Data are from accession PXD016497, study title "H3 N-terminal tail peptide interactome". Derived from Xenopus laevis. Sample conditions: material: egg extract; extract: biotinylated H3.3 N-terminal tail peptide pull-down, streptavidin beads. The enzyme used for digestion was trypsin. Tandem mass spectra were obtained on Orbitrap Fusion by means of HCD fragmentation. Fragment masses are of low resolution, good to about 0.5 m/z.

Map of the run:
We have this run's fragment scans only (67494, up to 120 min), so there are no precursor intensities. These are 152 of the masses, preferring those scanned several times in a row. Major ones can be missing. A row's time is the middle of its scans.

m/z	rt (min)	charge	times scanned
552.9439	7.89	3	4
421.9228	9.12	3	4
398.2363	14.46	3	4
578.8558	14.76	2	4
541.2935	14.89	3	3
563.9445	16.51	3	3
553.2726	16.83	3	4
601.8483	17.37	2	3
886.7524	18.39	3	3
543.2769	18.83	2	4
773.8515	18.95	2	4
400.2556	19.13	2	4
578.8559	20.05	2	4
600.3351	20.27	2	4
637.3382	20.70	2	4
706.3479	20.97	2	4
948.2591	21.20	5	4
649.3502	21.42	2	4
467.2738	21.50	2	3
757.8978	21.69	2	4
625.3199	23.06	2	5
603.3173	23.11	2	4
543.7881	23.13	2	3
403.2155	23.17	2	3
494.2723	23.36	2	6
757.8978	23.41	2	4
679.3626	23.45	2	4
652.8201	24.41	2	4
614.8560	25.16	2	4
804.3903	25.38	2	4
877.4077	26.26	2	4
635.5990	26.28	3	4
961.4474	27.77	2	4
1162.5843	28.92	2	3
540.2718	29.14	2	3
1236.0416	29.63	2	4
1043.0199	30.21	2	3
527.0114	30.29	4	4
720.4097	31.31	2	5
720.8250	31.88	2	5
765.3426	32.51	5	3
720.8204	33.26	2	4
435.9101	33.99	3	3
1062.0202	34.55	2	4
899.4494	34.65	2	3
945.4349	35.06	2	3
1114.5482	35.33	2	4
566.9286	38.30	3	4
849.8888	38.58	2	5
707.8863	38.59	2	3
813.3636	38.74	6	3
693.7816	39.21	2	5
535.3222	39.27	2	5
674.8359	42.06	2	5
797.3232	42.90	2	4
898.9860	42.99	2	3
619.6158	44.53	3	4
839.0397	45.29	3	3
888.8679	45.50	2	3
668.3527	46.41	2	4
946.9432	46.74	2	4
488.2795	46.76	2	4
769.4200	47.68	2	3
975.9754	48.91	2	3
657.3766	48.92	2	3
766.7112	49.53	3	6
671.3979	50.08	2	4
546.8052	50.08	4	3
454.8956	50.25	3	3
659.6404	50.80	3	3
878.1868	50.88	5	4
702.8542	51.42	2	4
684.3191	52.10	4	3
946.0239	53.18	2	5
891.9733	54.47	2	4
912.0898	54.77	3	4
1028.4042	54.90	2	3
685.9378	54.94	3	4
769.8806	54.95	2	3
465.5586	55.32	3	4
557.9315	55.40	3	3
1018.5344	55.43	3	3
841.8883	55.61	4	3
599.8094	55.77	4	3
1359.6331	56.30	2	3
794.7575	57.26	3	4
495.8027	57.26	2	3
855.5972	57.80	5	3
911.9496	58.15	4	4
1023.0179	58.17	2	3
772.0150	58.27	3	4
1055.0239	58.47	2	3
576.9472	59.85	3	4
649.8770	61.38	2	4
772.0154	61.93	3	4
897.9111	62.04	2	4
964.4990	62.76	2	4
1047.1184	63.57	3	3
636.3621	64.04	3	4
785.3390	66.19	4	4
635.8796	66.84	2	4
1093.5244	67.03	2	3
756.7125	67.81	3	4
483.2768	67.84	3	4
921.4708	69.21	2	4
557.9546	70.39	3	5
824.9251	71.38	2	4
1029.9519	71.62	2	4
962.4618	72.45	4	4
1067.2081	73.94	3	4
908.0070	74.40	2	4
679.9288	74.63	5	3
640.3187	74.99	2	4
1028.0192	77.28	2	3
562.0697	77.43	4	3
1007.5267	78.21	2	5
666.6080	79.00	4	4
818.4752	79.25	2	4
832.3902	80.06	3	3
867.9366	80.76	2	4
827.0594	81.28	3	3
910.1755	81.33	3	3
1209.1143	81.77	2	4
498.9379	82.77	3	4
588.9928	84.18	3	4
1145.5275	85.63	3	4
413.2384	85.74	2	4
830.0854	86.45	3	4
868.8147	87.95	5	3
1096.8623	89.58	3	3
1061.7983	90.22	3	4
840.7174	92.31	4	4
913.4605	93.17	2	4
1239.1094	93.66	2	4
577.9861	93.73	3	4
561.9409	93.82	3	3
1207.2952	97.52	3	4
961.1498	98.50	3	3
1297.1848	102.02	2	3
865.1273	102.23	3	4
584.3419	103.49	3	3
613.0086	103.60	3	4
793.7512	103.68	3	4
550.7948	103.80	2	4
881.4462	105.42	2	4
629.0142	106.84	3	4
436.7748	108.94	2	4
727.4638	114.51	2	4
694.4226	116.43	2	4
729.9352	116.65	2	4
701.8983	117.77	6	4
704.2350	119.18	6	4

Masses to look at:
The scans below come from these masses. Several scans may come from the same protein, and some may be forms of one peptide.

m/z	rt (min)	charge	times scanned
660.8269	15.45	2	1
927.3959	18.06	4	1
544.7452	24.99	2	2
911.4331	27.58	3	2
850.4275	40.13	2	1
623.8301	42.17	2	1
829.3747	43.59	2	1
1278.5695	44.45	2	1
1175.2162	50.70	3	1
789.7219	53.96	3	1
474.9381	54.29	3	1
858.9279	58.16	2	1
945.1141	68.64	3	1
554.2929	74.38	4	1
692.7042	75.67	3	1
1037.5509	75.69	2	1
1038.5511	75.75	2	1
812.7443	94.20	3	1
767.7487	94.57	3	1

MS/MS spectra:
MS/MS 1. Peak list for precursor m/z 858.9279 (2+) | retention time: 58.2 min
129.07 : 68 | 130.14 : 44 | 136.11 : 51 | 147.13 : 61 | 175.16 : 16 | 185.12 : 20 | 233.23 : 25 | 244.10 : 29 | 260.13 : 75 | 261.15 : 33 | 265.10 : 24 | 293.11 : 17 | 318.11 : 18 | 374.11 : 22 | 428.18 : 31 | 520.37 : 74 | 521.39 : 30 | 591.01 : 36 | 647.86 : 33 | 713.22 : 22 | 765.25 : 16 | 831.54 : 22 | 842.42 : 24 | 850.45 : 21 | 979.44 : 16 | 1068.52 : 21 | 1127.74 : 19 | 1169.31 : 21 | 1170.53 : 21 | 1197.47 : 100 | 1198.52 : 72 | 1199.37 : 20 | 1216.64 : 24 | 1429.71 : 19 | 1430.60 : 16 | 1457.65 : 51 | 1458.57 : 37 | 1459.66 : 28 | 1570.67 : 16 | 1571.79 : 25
What it could be:
- YEEDVRYLEPYLK, probability 0.99
Peaks accounted for: 129.07 -> y_1-H2O, 147.13 -> y_1, 260.13 -> y_2, 265.10 -> a_2, 293.11 -> b_2, 520.37 -> y_4, 521.39 -> y_4 isotope, 591.01 -> y_9(2+), 647.86 -> b_10(2+), 713.22 -> y_11(2+), 1068.52 -> b_8, 1197.47 -> b_9, 1198.52 -> b_9 isotope, 1429.71 -> a_11, 1457.65 -> b_11, 1458.57 -> b_11 isotope, 1570.67 -> b_12

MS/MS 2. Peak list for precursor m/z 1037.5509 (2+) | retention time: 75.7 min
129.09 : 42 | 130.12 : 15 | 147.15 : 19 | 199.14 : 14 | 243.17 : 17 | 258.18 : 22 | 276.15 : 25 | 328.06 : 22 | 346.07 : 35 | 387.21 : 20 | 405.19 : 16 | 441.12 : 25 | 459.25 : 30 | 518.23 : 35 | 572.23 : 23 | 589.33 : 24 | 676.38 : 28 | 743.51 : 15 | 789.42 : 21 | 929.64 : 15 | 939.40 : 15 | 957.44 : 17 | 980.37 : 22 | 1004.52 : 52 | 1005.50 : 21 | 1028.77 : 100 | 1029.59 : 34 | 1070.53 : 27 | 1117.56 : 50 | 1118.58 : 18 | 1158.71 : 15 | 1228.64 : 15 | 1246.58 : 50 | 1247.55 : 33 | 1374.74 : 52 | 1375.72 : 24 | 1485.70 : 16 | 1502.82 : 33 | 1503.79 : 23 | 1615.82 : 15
What it could be:
- ESELLQKEISQLSALEEK, probability 0.99
Peaks accounted for: 129.09 -> y_1-H2O, 147.15 -> y_1, 199.14 -> b_2-H2O, 258.18 -> y_2-H2O, 276.15 -> y_2, 328.06 -> b_3-H2O, 346.07 -> b_3, 387.21 -> y_3-H2O, 405.19 -> y_3, 441.12 -> b_4-H2O, 459.25 -> b_4, 518.23 -> y_4, 572.23 -> b_5, 589.33 -> y_5, 676.38 -> y_6, 789.42 -> y_7, 929.64 -> y_16(2+), 939.40 -> b_8-H2O, 957.44 -> b_8, 1004.52 -> y_9, 1005.50 -> y_9 isotope, 1028.77 -> parent-H2O(2+), 1070.53 -> b_9, 1117.56 -> y_10, 1118.58 -> y_10 isotope, 1228.64 -> y_11-H2O, 1246.58 -> y_11, 1247.55 -> y_11 isotope, 1374.74 -> y_12, 1375.72 -> y_12 isotope, 1485.70 -> b_13, 1502.82 -> y_13, 1503.79 -> y_13 isotope, 1615.82 -> y_14

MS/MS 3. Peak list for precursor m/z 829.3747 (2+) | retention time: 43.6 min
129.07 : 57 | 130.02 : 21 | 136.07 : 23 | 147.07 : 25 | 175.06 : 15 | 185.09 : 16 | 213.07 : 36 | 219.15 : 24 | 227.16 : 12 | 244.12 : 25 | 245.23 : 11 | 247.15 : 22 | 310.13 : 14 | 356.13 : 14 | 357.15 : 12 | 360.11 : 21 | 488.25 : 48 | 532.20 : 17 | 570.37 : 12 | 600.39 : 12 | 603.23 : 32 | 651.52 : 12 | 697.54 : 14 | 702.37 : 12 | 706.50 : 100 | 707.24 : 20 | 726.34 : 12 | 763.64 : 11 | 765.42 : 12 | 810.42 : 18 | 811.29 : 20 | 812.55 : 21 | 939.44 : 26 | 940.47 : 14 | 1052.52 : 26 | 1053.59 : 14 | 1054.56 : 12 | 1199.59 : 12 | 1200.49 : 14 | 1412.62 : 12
What it could be:
- MDPDFLENEEKYK, probability 0.99
Peaks accounted for: 129.07 -> y_1-H2O, 136.07 -> Y immonium, 147.07 -> y_1, 219.15 -> a_2, 247.15 -> b_2, 310.13 -> y_2, 600.39 -> y_9(2+), 697.54 -> y_11-H2O(2+), 706.50 -> y_11(2+), 810.42 -> y_6, 939.44 -> y_7, 940.47 -> y_7 isotope, 1052.52 -> y_8, 1053.59 -> y_8 isotope, 1199.59 -> y_9

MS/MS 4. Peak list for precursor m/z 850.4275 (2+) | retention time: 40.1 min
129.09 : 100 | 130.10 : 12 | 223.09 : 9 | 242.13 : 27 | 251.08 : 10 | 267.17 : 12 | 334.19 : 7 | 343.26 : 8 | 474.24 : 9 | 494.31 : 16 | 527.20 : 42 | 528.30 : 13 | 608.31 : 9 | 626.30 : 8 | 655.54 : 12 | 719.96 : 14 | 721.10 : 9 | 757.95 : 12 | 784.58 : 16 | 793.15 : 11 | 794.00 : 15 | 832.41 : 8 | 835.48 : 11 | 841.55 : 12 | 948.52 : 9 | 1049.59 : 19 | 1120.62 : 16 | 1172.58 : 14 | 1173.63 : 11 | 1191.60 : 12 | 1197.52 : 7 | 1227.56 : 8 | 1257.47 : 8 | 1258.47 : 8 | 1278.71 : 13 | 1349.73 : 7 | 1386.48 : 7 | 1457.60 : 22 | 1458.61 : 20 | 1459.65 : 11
What it could be: none found

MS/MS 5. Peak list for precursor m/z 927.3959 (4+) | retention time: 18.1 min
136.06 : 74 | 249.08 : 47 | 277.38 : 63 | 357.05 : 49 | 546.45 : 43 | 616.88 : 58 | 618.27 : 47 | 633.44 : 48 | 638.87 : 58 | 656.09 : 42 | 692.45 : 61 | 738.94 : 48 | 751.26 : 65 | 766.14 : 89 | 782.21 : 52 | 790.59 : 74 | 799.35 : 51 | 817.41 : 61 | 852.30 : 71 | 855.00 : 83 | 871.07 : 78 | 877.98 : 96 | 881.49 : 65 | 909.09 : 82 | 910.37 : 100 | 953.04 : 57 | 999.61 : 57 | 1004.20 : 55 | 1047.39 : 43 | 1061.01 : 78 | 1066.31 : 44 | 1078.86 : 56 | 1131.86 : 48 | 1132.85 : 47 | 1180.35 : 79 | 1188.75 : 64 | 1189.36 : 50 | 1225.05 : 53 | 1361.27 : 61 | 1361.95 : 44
What it could be: no confident match

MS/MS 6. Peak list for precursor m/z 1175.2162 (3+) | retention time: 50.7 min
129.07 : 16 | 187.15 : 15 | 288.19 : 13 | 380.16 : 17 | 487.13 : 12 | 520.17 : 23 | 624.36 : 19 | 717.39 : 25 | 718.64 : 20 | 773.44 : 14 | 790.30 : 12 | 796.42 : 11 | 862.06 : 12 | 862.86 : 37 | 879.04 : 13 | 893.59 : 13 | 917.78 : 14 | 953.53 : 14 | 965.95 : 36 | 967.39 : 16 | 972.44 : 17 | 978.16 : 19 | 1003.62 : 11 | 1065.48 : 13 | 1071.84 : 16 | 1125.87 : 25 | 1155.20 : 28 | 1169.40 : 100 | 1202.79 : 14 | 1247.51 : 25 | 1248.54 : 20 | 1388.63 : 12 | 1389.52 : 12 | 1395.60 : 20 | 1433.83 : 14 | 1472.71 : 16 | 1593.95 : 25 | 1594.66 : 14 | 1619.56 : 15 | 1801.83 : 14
What it could be:
- TLLEGEESRMSGECAPN(+0.98)VSVSVSTSHTTISGGGSR, probability 0.30
- TLLEGEESR(+0.98)MSGECAPNVSVSVSTSHTTISGGGSR, probability 0.10
Same sequence; the site is what is uncertain.
Peaks accounted for under the best match: 187.15 -> a_2, 520.17 -> y_6, 624.36 -> y_13(2+), 717.39 -> y_15(2+) or y_8-NH3, 917.78 -> y_19(2+), 965.95 -> y_20(2+), 972.44 -> y_10, 1169.40 -> parent-H2O(3+), 1247.51 -> y_13, 1248.54 -> y_13 isotope, 1395.60 -> b_27(2+), 1433.83 -> y_15, 1594.66 -> b_32-NH3(2+) or b_32-H2O(2+)

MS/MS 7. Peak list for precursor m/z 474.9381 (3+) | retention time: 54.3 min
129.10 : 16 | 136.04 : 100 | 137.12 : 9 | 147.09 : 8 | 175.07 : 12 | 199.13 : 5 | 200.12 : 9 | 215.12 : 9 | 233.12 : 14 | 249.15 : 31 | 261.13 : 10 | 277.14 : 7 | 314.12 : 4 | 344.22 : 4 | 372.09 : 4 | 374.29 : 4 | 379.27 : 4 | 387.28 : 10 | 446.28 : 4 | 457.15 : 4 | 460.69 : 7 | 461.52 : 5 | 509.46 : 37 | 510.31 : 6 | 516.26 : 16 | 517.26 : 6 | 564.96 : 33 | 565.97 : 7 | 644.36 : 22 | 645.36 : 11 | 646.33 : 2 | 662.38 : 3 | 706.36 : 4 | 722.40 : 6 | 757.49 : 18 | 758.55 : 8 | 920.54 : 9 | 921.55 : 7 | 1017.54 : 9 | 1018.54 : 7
What it could be:
- YLEPYLKEVIR, probability 0.99
Peaks accounted for: 136.04 -> Y immonium, 175.07 -> y_1, 249.15 -> a_2, 277.14 -> b_2, 379.27 -> y_6(2+), 387.28 -> y_3, 460.69 -> y_7(2+), 509.46 -> y_8(2+), 516.26 -> y_4, 517.26 -> y_4 isotope, 564.96 -> y_9-H2O(2+), 644.36 -> y_5, 645.36 -> y_5 isotope, 757.49 -> y_6, 758.55 -> y_6 isotope, 920.54 -> y_7, 921.55 -> y_7 isotope, 1017.54 -> y_8

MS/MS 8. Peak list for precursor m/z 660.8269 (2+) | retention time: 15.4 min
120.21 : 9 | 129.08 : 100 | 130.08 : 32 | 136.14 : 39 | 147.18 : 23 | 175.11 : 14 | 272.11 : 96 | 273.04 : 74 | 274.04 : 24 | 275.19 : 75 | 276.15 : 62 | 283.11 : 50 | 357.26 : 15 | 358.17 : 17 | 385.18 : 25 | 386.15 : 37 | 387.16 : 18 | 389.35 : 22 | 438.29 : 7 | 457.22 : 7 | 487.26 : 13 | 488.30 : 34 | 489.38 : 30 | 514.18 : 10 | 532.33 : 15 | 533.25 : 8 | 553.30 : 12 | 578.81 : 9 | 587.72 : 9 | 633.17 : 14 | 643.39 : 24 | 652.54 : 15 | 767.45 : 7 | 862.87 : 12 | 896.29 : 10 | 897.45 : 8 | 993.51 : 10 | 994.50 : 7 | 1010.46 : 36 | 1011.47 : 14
What it could be:
- FYNETIDYKK, probability 0.99
Peaks accounted for: 129.08 -> y_1-H2O, 136.14 -> Y immonium, 147.18 -> y_1, 275.19 -> y_2, 283.11 -> a_2, 438.29 -> y_3, 553.30 -> y_4, 587.72 -> b_9(2+) or y_9(2+), 767.45 -> y_6, 896.29 -> y_7, 993.51 -> y_8-NH3, 994.50 -> y_8-NH3 isotope, 1010.46 -> y_8, 1011.47 -> y_8 isotope

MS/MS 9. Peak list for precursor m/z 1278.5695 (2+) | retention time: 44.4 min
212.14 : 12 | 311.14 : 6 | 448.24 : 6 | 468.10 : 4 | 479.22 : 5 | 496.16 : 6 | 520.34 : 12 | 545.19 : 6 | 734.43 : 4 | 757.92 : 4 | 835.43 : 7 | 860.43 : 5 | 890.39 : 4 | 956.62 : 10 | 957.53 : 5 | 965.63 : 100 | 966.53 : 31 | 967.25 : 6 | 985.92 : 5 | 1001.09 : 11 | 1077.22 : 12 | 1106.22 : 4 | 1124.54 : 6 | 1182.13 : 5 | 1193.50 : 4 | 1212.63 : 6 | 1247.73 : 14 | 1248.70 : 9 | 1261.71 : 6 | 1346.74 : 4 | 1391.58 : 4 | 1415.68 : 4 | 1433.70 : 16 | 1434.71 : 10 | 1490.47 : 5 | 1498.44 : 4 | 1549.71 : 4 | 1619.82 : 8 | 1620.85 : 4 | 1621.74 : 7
What it could be:
- MSGEC(+47.98)APNVSVSVSTSHTTISGGGSR, probability 0.35
Peaks accounted for: 520.34 -> y_6, 734.43 -> y_8, 757.92 -> y_16-H2O(2+), 835.43 -> y_9, 860.43 -> y_18(2+), 956.62 -> y_20-H2O(2+), 965.63 -> y_20(2+), 1001.09 -> y_21(2+), 1193.50 -> b_12-NH3, 1247.73 -> y_13, 1248.70 -> y_13 isotope, 1346.74 -> y_14, 1415.68 -> y_15-H2O, 1433.70 -> y_15, 1434.71 -> y_15 isotope, 1619.82 -> y_17, 1620.85 -> y_17 isotope

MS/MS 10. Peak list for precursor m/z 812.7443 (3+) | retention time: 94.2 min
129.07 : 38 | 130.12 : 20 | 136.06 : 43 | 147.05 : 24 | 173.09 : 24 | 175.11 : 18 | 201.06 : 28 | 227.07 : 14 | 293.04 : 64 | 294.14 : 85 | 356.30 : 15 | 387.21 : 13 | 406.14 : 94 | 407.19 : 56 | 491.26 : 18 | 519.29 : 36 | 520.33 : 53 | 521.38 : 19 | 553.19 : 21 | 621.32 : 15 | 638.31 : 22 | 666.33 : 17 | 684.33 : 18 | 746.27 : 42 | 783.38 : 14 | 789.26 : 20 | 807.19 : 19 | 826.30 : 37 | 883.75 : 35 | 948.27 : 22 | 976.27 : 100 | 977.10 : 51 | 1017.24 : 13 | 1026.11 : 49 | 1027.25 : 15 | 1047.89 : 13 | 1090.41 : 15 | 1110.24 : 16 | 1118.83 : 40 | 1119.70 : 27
What it could be:
- AEGEVGKDLLQRVEELYNSMR, probability 0.90
Peaks accounted for: 136.06 -> Y immonium, 173.09 -> a_2, 175.11 -> y_1, 201.06 -> b_2, 387.21 -> b_4, 684.33 -> y_17(3+), 746.27 -> y_19(3+), 783.38 -> y_6, 789.26 -> y_20(3+), 826.30 -> y_13(2+), 883.75 -> y_14(2+), 976.27 -> y_16(2+), 1090.41 -> y_18(2+), 1118.83 -> y_19(2+)

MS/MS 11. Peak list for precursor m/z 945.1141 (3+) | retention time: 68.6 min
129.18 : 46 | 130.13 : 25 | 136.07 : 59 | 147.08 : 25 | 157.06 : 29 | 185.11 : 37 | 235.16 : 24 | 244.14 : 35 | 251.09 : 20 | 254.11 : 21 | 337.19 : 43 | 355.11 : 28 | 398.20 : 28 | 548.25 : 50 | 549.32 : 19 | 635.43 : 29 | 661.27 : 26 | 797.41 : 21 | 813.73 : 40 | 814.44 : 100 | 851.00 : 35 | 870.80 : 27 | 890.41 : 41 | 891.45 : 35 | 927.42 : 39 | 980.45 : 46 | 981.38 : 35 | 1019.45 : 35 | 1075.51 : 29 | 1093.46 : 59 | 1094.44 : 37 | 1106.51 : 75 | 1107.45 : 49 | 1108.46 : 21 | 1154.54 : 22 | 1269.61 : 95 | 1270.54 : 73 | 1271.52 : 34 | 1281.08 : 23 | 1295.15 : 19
What it could be:
- LAEGSTYEEIPSSTVYSENDISNSIK, probability 0.90
Peaks accounted for: 136.07 -> Y immonium, 147.08 -> y_1, 157.06 -> a_2, 185.11 -> b_2, 548.25 -> y_5, 549.32 -> y_5 isotope, 635.43 -> y_11(2+), 661.27 -> y_6, 870.80 -> y_16(2+), 890.41 -> y_8, 927.42 -> y_17(2+), 980.45 -> b_9, 981.38 -> b_9 isotope, 1019.45 -> y_9, 1075.51 -> b_10-H2O, 1093.46 -> b_10, 1094.44 -> b_10 isotope, 1106.51 -> y_10, 1107.45 -> y_10 isotope, 1269.61 -> y_11, 1270.54 -> y_11 isotope

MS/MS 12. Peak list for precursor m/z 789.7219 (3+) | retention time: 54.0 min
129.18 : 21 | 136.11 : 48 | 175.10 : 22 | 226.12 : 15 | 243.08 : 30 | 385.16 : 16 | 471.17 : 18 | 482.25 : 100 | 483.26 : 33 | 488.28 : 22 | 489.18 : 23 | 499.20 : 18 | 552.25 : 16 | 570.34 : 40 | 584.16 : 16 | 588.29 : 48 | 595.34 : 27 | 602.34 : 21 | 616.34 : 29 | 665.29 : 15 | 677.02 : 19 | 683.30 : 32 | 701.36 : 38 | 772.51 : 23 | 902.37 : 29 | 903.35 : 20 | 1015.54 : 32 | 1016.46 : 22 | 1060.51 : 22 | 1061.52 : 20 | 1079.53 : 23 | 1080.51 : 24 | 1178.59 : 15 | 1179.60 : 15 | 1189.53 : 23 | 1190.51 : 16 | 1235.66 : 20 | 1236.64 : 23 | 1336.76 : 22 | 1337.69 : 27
What it could be:
- LGLMRDDTIYEDDDVKEAIR, probability 0.90
Peaks accounted for: 136.11 -> Y immonium, 175.10 -> y_1, 471.17 -> y_4-NH3, 488.28 -> y_4, 489.18 -> y_12(3+), 595.34 -> y_10(2+), 616.34 -> y_5, 677.02 -> y_11(2+), 902.37 -> b_8, 903.35 -> b_8 isotope, 1015.54 -> b_9, 1016.46 -> b_9 isotope, 1060.51 -> y_9, 1178.59 -> b_10, 1189.53 -> y_10, 1190.51 -> y_10 isotope

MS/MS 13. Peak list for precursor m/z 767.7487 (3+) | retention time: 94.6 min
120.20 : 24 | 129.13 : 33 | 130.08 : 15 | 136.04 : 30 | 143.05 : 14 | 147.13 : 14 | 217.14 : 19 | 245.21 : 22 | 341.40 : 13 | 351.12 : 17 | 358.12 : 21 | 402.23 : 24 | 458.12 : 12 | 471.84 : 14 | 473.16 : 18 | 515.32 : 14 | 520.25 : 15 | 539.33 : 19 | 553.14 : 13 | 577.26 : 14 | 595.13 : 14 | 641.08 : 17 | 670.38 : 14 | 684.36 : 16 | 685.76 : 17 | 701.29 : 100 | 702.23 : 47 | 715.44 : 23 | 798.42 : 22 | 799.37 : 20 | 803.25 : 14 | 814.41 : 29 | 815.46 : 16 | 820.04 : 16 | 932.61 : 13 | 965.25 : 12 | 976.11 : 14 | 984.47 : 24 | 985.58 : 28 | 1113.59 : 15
What it could be:
- LKDVTLQPFFQGLLPMDNPK, probability 0.90
Peaks accounted for: 129.13 -> y_1-H2O, 147.13 -> y_1, 351.12 -> y_6(2+), 358.12 -> y_3, 473.16 -> y_4, 539.33 -> b_5-H2O, 670.38 -> b_6, 684.36 -> y_6-NH3, 701.29 -> y_6, 702.23 -> y_6 isotope, 798.42 -> b_7, 814.41 -> y_7, 815.46 -> y_7 isotope, 984.47 -> y_9

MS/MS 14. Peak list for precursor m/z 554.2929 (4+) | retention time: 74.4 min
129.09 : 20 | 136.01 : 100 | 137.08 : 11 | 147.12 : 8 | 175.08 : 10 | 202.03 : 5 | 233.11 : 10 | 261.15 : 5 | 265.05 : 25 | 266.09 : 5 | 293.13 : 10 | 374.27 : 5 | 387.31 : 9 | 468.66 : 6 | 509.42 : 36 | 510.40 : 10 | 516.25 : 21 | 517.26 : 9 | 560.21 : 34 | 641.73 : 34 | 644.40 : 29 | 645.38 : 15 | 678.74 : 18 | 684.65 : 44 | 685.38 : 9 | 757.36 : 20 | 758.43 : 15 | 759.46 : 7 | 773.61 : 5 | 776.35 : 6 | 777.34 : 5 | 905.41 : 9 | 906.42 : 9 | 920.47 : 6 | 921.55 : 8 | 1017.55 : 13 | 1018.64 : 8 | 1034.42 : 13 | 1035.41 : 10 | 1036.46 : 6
Against scan 1, this peptide measures about 497.30 Da heavier. Shared peaks include that scan's b_2. Moved by the same mass: that scan's y_1 to 644.40 (y_5 here), y_2 to 757.36 (y_6 here), y_4 to 1017.55 (y_8 here).
What it could be:
- YEEDVRYLEPYLKEVIR, probability 0.99
Peaks accounted for: 136.01 -> Y immonium, 147.12 -> b_2(2+), 175.08 -> y_1, 265.05 -> a_2, 293.13 -> b_2, 387.31 -> y_3, 509.42 -> y_8(2+), 516.25 -> y_4, 517.26 -> y_4 isotope, 560.21 -> y_13(3+), 641.73 -> y_15(3+), 644.40 -> y_5, 645.38 -> y_5 isotope, 684.65 -> y_16(3+), 757.36 -> y_6, 905.41 -> b_14-H2O(2+), 920.47 -> y_7, 1017.55 -> y_8, 1018.64 -> y_8 isotope

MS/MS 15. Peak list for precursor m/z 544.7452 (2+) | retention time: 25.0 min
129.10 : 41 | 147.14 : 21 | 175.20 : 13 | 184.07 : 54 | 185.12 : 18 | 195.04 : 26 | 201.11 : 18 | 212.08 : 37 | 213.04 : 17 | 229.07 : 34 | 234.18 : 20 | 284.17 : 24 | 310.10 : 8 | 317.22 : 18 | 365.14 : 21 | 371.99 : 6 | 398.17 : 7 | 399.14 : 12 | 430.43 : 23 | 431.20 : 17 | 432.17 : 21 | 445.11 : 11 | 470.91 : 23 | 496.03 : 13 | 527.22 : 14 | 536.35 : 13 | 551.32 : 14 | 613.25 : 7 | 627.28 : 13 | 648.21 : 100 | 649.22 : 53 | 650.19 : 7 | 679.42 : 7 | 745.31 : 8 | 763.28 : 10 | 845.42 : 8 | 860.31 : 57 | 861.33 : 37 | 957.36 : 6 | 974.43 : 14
What it could be:
- NNPDPWMSK, probability 0.99
Peaks accounted for: 129.10 -> y_1-H2O, 147.14 -> y_1, 201.11 -> a_2, 212.08 -> b_2-NH3, 229.07 -> b_2, 234.18 -> y_2, 365.14 -> y_3, 551.32 -> y_4, 648.21 -> y_5, 649.22 -> y_5 isotope, 745.31 -> y_6-H2O, 763.28 -> y_6, 860.31 -> y_7, 861.33 -> y_7 isotope, 957.36 -> y_8-NH3, 974.43 -> y_8

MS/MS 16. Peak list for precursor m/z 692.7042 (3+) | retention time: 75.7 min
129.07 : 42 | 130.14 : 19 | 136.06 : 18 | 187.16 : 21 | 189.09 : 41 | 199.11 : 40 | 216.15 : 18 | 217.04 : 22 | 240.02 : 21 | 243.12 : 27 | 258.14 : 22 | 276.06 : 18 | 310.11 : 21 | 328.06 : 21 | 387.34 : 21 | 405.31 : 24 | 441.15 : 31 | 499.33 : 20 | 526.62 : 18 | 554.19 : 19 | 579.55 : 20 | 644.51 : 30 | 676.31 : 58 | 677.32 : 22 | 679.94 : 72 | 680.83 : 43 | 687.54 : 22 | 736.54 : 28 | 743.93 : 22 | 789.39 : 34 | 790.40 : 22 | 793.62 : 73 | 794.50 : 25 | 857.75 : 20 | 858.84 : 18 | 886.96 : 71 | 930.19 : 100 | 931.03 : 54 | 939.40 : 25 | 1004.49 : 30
What it could be:
- ESELLQKEISQLSALEEK picked at isotope +2, probability 0.90
Peaks accounted for: 129.07 -> y_1-H2O, 189.09 -> a_2, 199.11 -> b_2-H2O, 217.04 -> b_2, 258.14 -> y_2-H2O, 276.06 -> y_2, 328.06 -> b_3-H2O, 405.31 -> y_3, 441.15 -> b_4-H2O, 554.19 -> b_5-H2O, 579.55 -> b_10(2+), 676.31 -> y_6, 677.32 -> y_6 isotope, 789.39 -> y_7, 790.40 -> y_7 isotope, 939.40 -> b_8-H2O, 1004.49 -> y_9

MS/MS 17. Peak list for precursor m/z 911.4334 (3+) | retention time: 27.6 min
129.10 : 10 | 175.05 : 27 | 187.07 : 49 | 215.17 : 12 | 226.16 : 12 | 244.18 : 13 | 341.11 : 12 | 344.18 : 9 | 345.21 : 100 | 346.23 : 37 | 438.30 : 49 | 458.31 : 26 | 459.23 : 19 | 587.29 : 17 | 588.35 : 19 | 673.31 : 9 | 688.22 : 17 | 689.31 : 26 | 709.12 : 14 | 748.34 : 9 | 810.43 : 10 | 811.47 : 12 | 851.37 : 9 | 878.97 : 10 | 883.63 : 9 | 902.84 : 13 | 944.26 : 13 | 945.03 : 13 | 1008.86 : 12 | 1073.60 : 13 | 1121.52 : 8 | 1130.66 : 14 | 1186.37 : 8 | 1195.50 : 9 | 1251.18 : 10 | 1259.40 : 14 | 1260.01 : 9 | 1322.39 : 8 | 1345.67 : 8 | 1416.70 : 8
What it could be:
- TLEENEEGEGVEAPKPAAQEGEPPPK, probability 0.99
Peaks accounted for: 129.10 -> y_1-H2O, 187.07 -> a_2, 215.17 -> b_2, 226.16 -> y_2-H2O, 244.18 -> y_2, 341.11 -> y_3, 344.18 -> b_3, 438.30 -> y_4, 587.29 -> b_5, 673.31 -> y_13(2+) or y_20(3+), 709.12 -> y_14(2+), 851.37 -> y_17(2+), 1008.86 -> y_20(2+), 1073.60 -> y_21(2+), 1121.52 -> y_22-H2O(2+), 1130.66 -> y_22(2+), 1195.50 -> y_23(2+), 1260.01 -> y_24(2+), 1345.67 -> y_13, 1416.70 -> y_14

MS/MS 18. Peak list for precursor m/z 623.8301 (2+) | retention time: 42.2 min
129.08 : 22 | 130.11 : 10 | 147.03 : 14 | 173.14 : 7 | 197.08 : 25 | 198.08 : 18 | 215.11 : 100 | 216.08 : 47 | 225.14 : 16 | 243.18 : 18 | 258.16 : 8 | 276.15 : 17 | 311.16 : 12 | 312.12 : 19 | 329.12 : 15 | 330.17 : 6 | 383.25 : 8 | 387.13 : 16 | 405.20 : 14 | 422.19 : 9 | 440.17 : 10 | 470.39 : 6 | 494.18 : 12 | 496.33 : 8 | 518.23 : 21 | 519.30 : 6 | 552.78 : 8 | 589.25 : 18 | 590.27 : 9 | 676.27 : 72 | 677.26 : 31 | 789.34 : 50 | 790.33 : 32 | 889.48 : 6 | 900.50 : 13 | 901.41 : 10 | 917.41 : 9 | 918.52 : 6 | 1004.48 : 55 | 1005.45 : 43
Against scan 2, this peptide measures about 827.44 Da lighter. Shared peaks include scan 2's y_1, y_2, y_3, y_4, y_5, y_6, y_7 and y_9. Shifted by that mass: that scan's b_9 to 243.18 (b_2 here).
What it could be:
- EISQLSALEEK, probability 0.99
Peaks accounted for: 129.08 -> y_1-H2O, 147.03 -> y_1, 215.11 -> a_2, 225.14 -> b_2-H2O, 243.18 -> b_2, 258.16 -> y_2-H2O, 276.15 -> y_2, 312.12 -> b_3-H2O, 387.13 -> y_3-H2O, 405.20 -> y_3, 440.17 -> b_4-H2O, 518.23 -> y_4, 519.30 -> y_4 isotope, 589.25 -> y_5, 590.27 -> y_5 isotope, 676.27 -> y_6, 677.26 -> y_6 isotope, 789.34 -> y_7, 790.33 -> y_7 isotope, 900.50 -> y_8-NH3, 917.41 -> y_8, 918.52 -> y_8 isotope, 1004.48 -> y_9, 1005.45 -> y_9 isotope

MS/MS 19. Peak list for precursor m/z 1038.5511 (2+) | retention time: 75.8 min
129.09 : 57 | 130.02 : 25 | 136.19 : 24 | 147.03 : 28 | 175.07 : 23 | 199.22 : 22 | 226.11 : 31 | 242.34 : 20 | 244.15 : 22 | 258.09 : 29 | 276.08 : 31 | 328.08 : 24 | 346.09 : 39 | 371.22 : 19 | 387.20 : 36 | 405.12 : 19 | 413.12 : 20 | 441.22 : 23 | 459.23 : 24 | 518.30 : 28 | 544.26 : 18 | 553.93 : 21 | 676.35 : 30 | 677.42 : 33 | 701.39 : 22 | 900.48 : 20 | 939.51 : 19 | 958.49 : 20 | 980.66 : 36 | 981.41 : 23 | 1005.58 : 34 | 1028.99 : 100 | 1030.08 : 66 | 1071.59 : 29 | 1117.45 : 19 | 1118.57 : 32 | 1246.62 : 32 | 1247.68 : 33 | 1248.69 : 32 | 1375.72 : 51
What it could be:
- ESELLQKEISQLSALEEK picked at isotope +2, probability 0.60
- ESELLQKEISQ(+0.98)LSALEEK picked at isotope +1, probability 0.30
- ESELLQ(+0.98)KEISQLSALEEK picked at isotope +1, probability 0.05
A deamidated peptide is hard to tell from a heavier isotope of the unmodified one.
Peaks accounted for under the best match: 129.09 -> y_1-H2O, 147.03 -> y_1, 258.09 -> y_2-H2O, 276.08 -> y_2, 328.08 -> b_3-H2O, 346.09 -> b_3, 387.20 -> y_3-H2O, 405.12 -> y_3, 441.22 -> b_4-H2O, 459.23 -> b_4, 518.30 -> y_4, 544.26 -> a_5, 676.35 -> y_6, 900.48 -> y_8-NH3, 939.51 -> b_8-H2O, 1028.99 -> parent-H2O(2+), 1117.45 -> y_10, 1246.62 -> y_11

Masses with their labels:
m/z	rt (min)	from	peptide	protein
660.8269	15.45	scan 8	FYNETIDYKK	ndufa4.L
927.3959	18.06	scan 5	unknown	-
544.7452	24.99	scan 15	NNPDPWMSK	ndufa4.L
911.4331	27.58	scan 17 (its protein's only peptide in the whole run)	TLEENEEGEGVEAPKPAAQEGEPPPK	Peptidyl-prolyl cis-trans isomerase E (A0A974DNH3) (rests on one peptide)
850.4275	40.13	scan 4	unknown	-
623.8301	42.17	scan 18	EISQLSALEEK	DNA polymerase (A0A974CIC7)
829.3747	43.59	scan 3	MDPDFLENEEKYK	cwc22
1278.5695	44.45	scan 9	MSGEC(+47.98)APNVSVSVSTSHTTISGGGSR (only a guess)	KRT1 of Homo sapiens (or a close relative), a contaminant, if the peptide is right
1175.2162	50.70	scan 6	TLLEGEESRMSGECAPN(+0.98)VSVSVSTSHTTISGGGSR (only a guess)	KRT1 of Homo sapiens (or a close relative), a contaminant, if the peptide is right
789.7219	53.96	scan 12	LGLMRDDTIYEDDDVKEAIR	uqcrb.S
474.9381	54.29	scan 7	YLEPYLKEVIR	uqcrb.S
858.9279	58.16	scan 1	YEEDVRYLEPYLK	uqcrb.S
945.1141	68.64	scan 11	LAEGSTYEEIPSSTVYSENDISNSIK	plcg1.L
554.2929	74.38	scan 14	YEEDVRYLEPYLKEVIR	uqcrb.S
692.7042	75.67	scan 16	ESELLQKEISQLSALEEK picked at isotope +2	DNA polymerase (A0A974CIC7)
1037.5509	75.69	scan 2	ESELLQKEISQLSALEEK	DNA polymerase (A0A974CIC7)
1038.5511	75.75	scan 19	ESELLQKEISQLSALEEK picked at isotope +2 (uncertain)	DNA polymerase (A0A974CIC7)
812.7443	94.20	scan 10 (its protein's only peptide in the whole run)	AEGEVGKDLLQRVEELYNSMR	Nuclear prelamin A recognition factor-like protein (A0A974BVB2) (rests on one peptide)
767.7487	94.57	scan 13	LKDVTLQPFFQGLLPMDNPK	cwc22

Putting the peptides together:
- Scans 1, 7, 12 and 14: 4 peptides of Cytochrome b-c1 complex subunit 7 (uqcrb.S, Q66L10). These scans cover residues 30-49 and 84-100 of its 111 residues.
- Scans 2, 16, 18 and 19: 2 peptides of DNA polymerase (XELAEV_18036194mg, A0A974CIC7). These scans cover residues 1038-1055 of its 1109 residues.
- Scans 3 and 13: 2 peptides of Pre-mRNA-splicing factor CWC22 homolog (cwc22, Q52KN9). These scans cover residues 434-446 and 650-669 of its 803 residues.
- Scans 8 and 15: 2 peptides of Cytochrome c oxidase subunit NDUFA4 (ndufa4.L, Q6GQ91). These scans cover residues 49-57 and 65-74 of its 82 residues.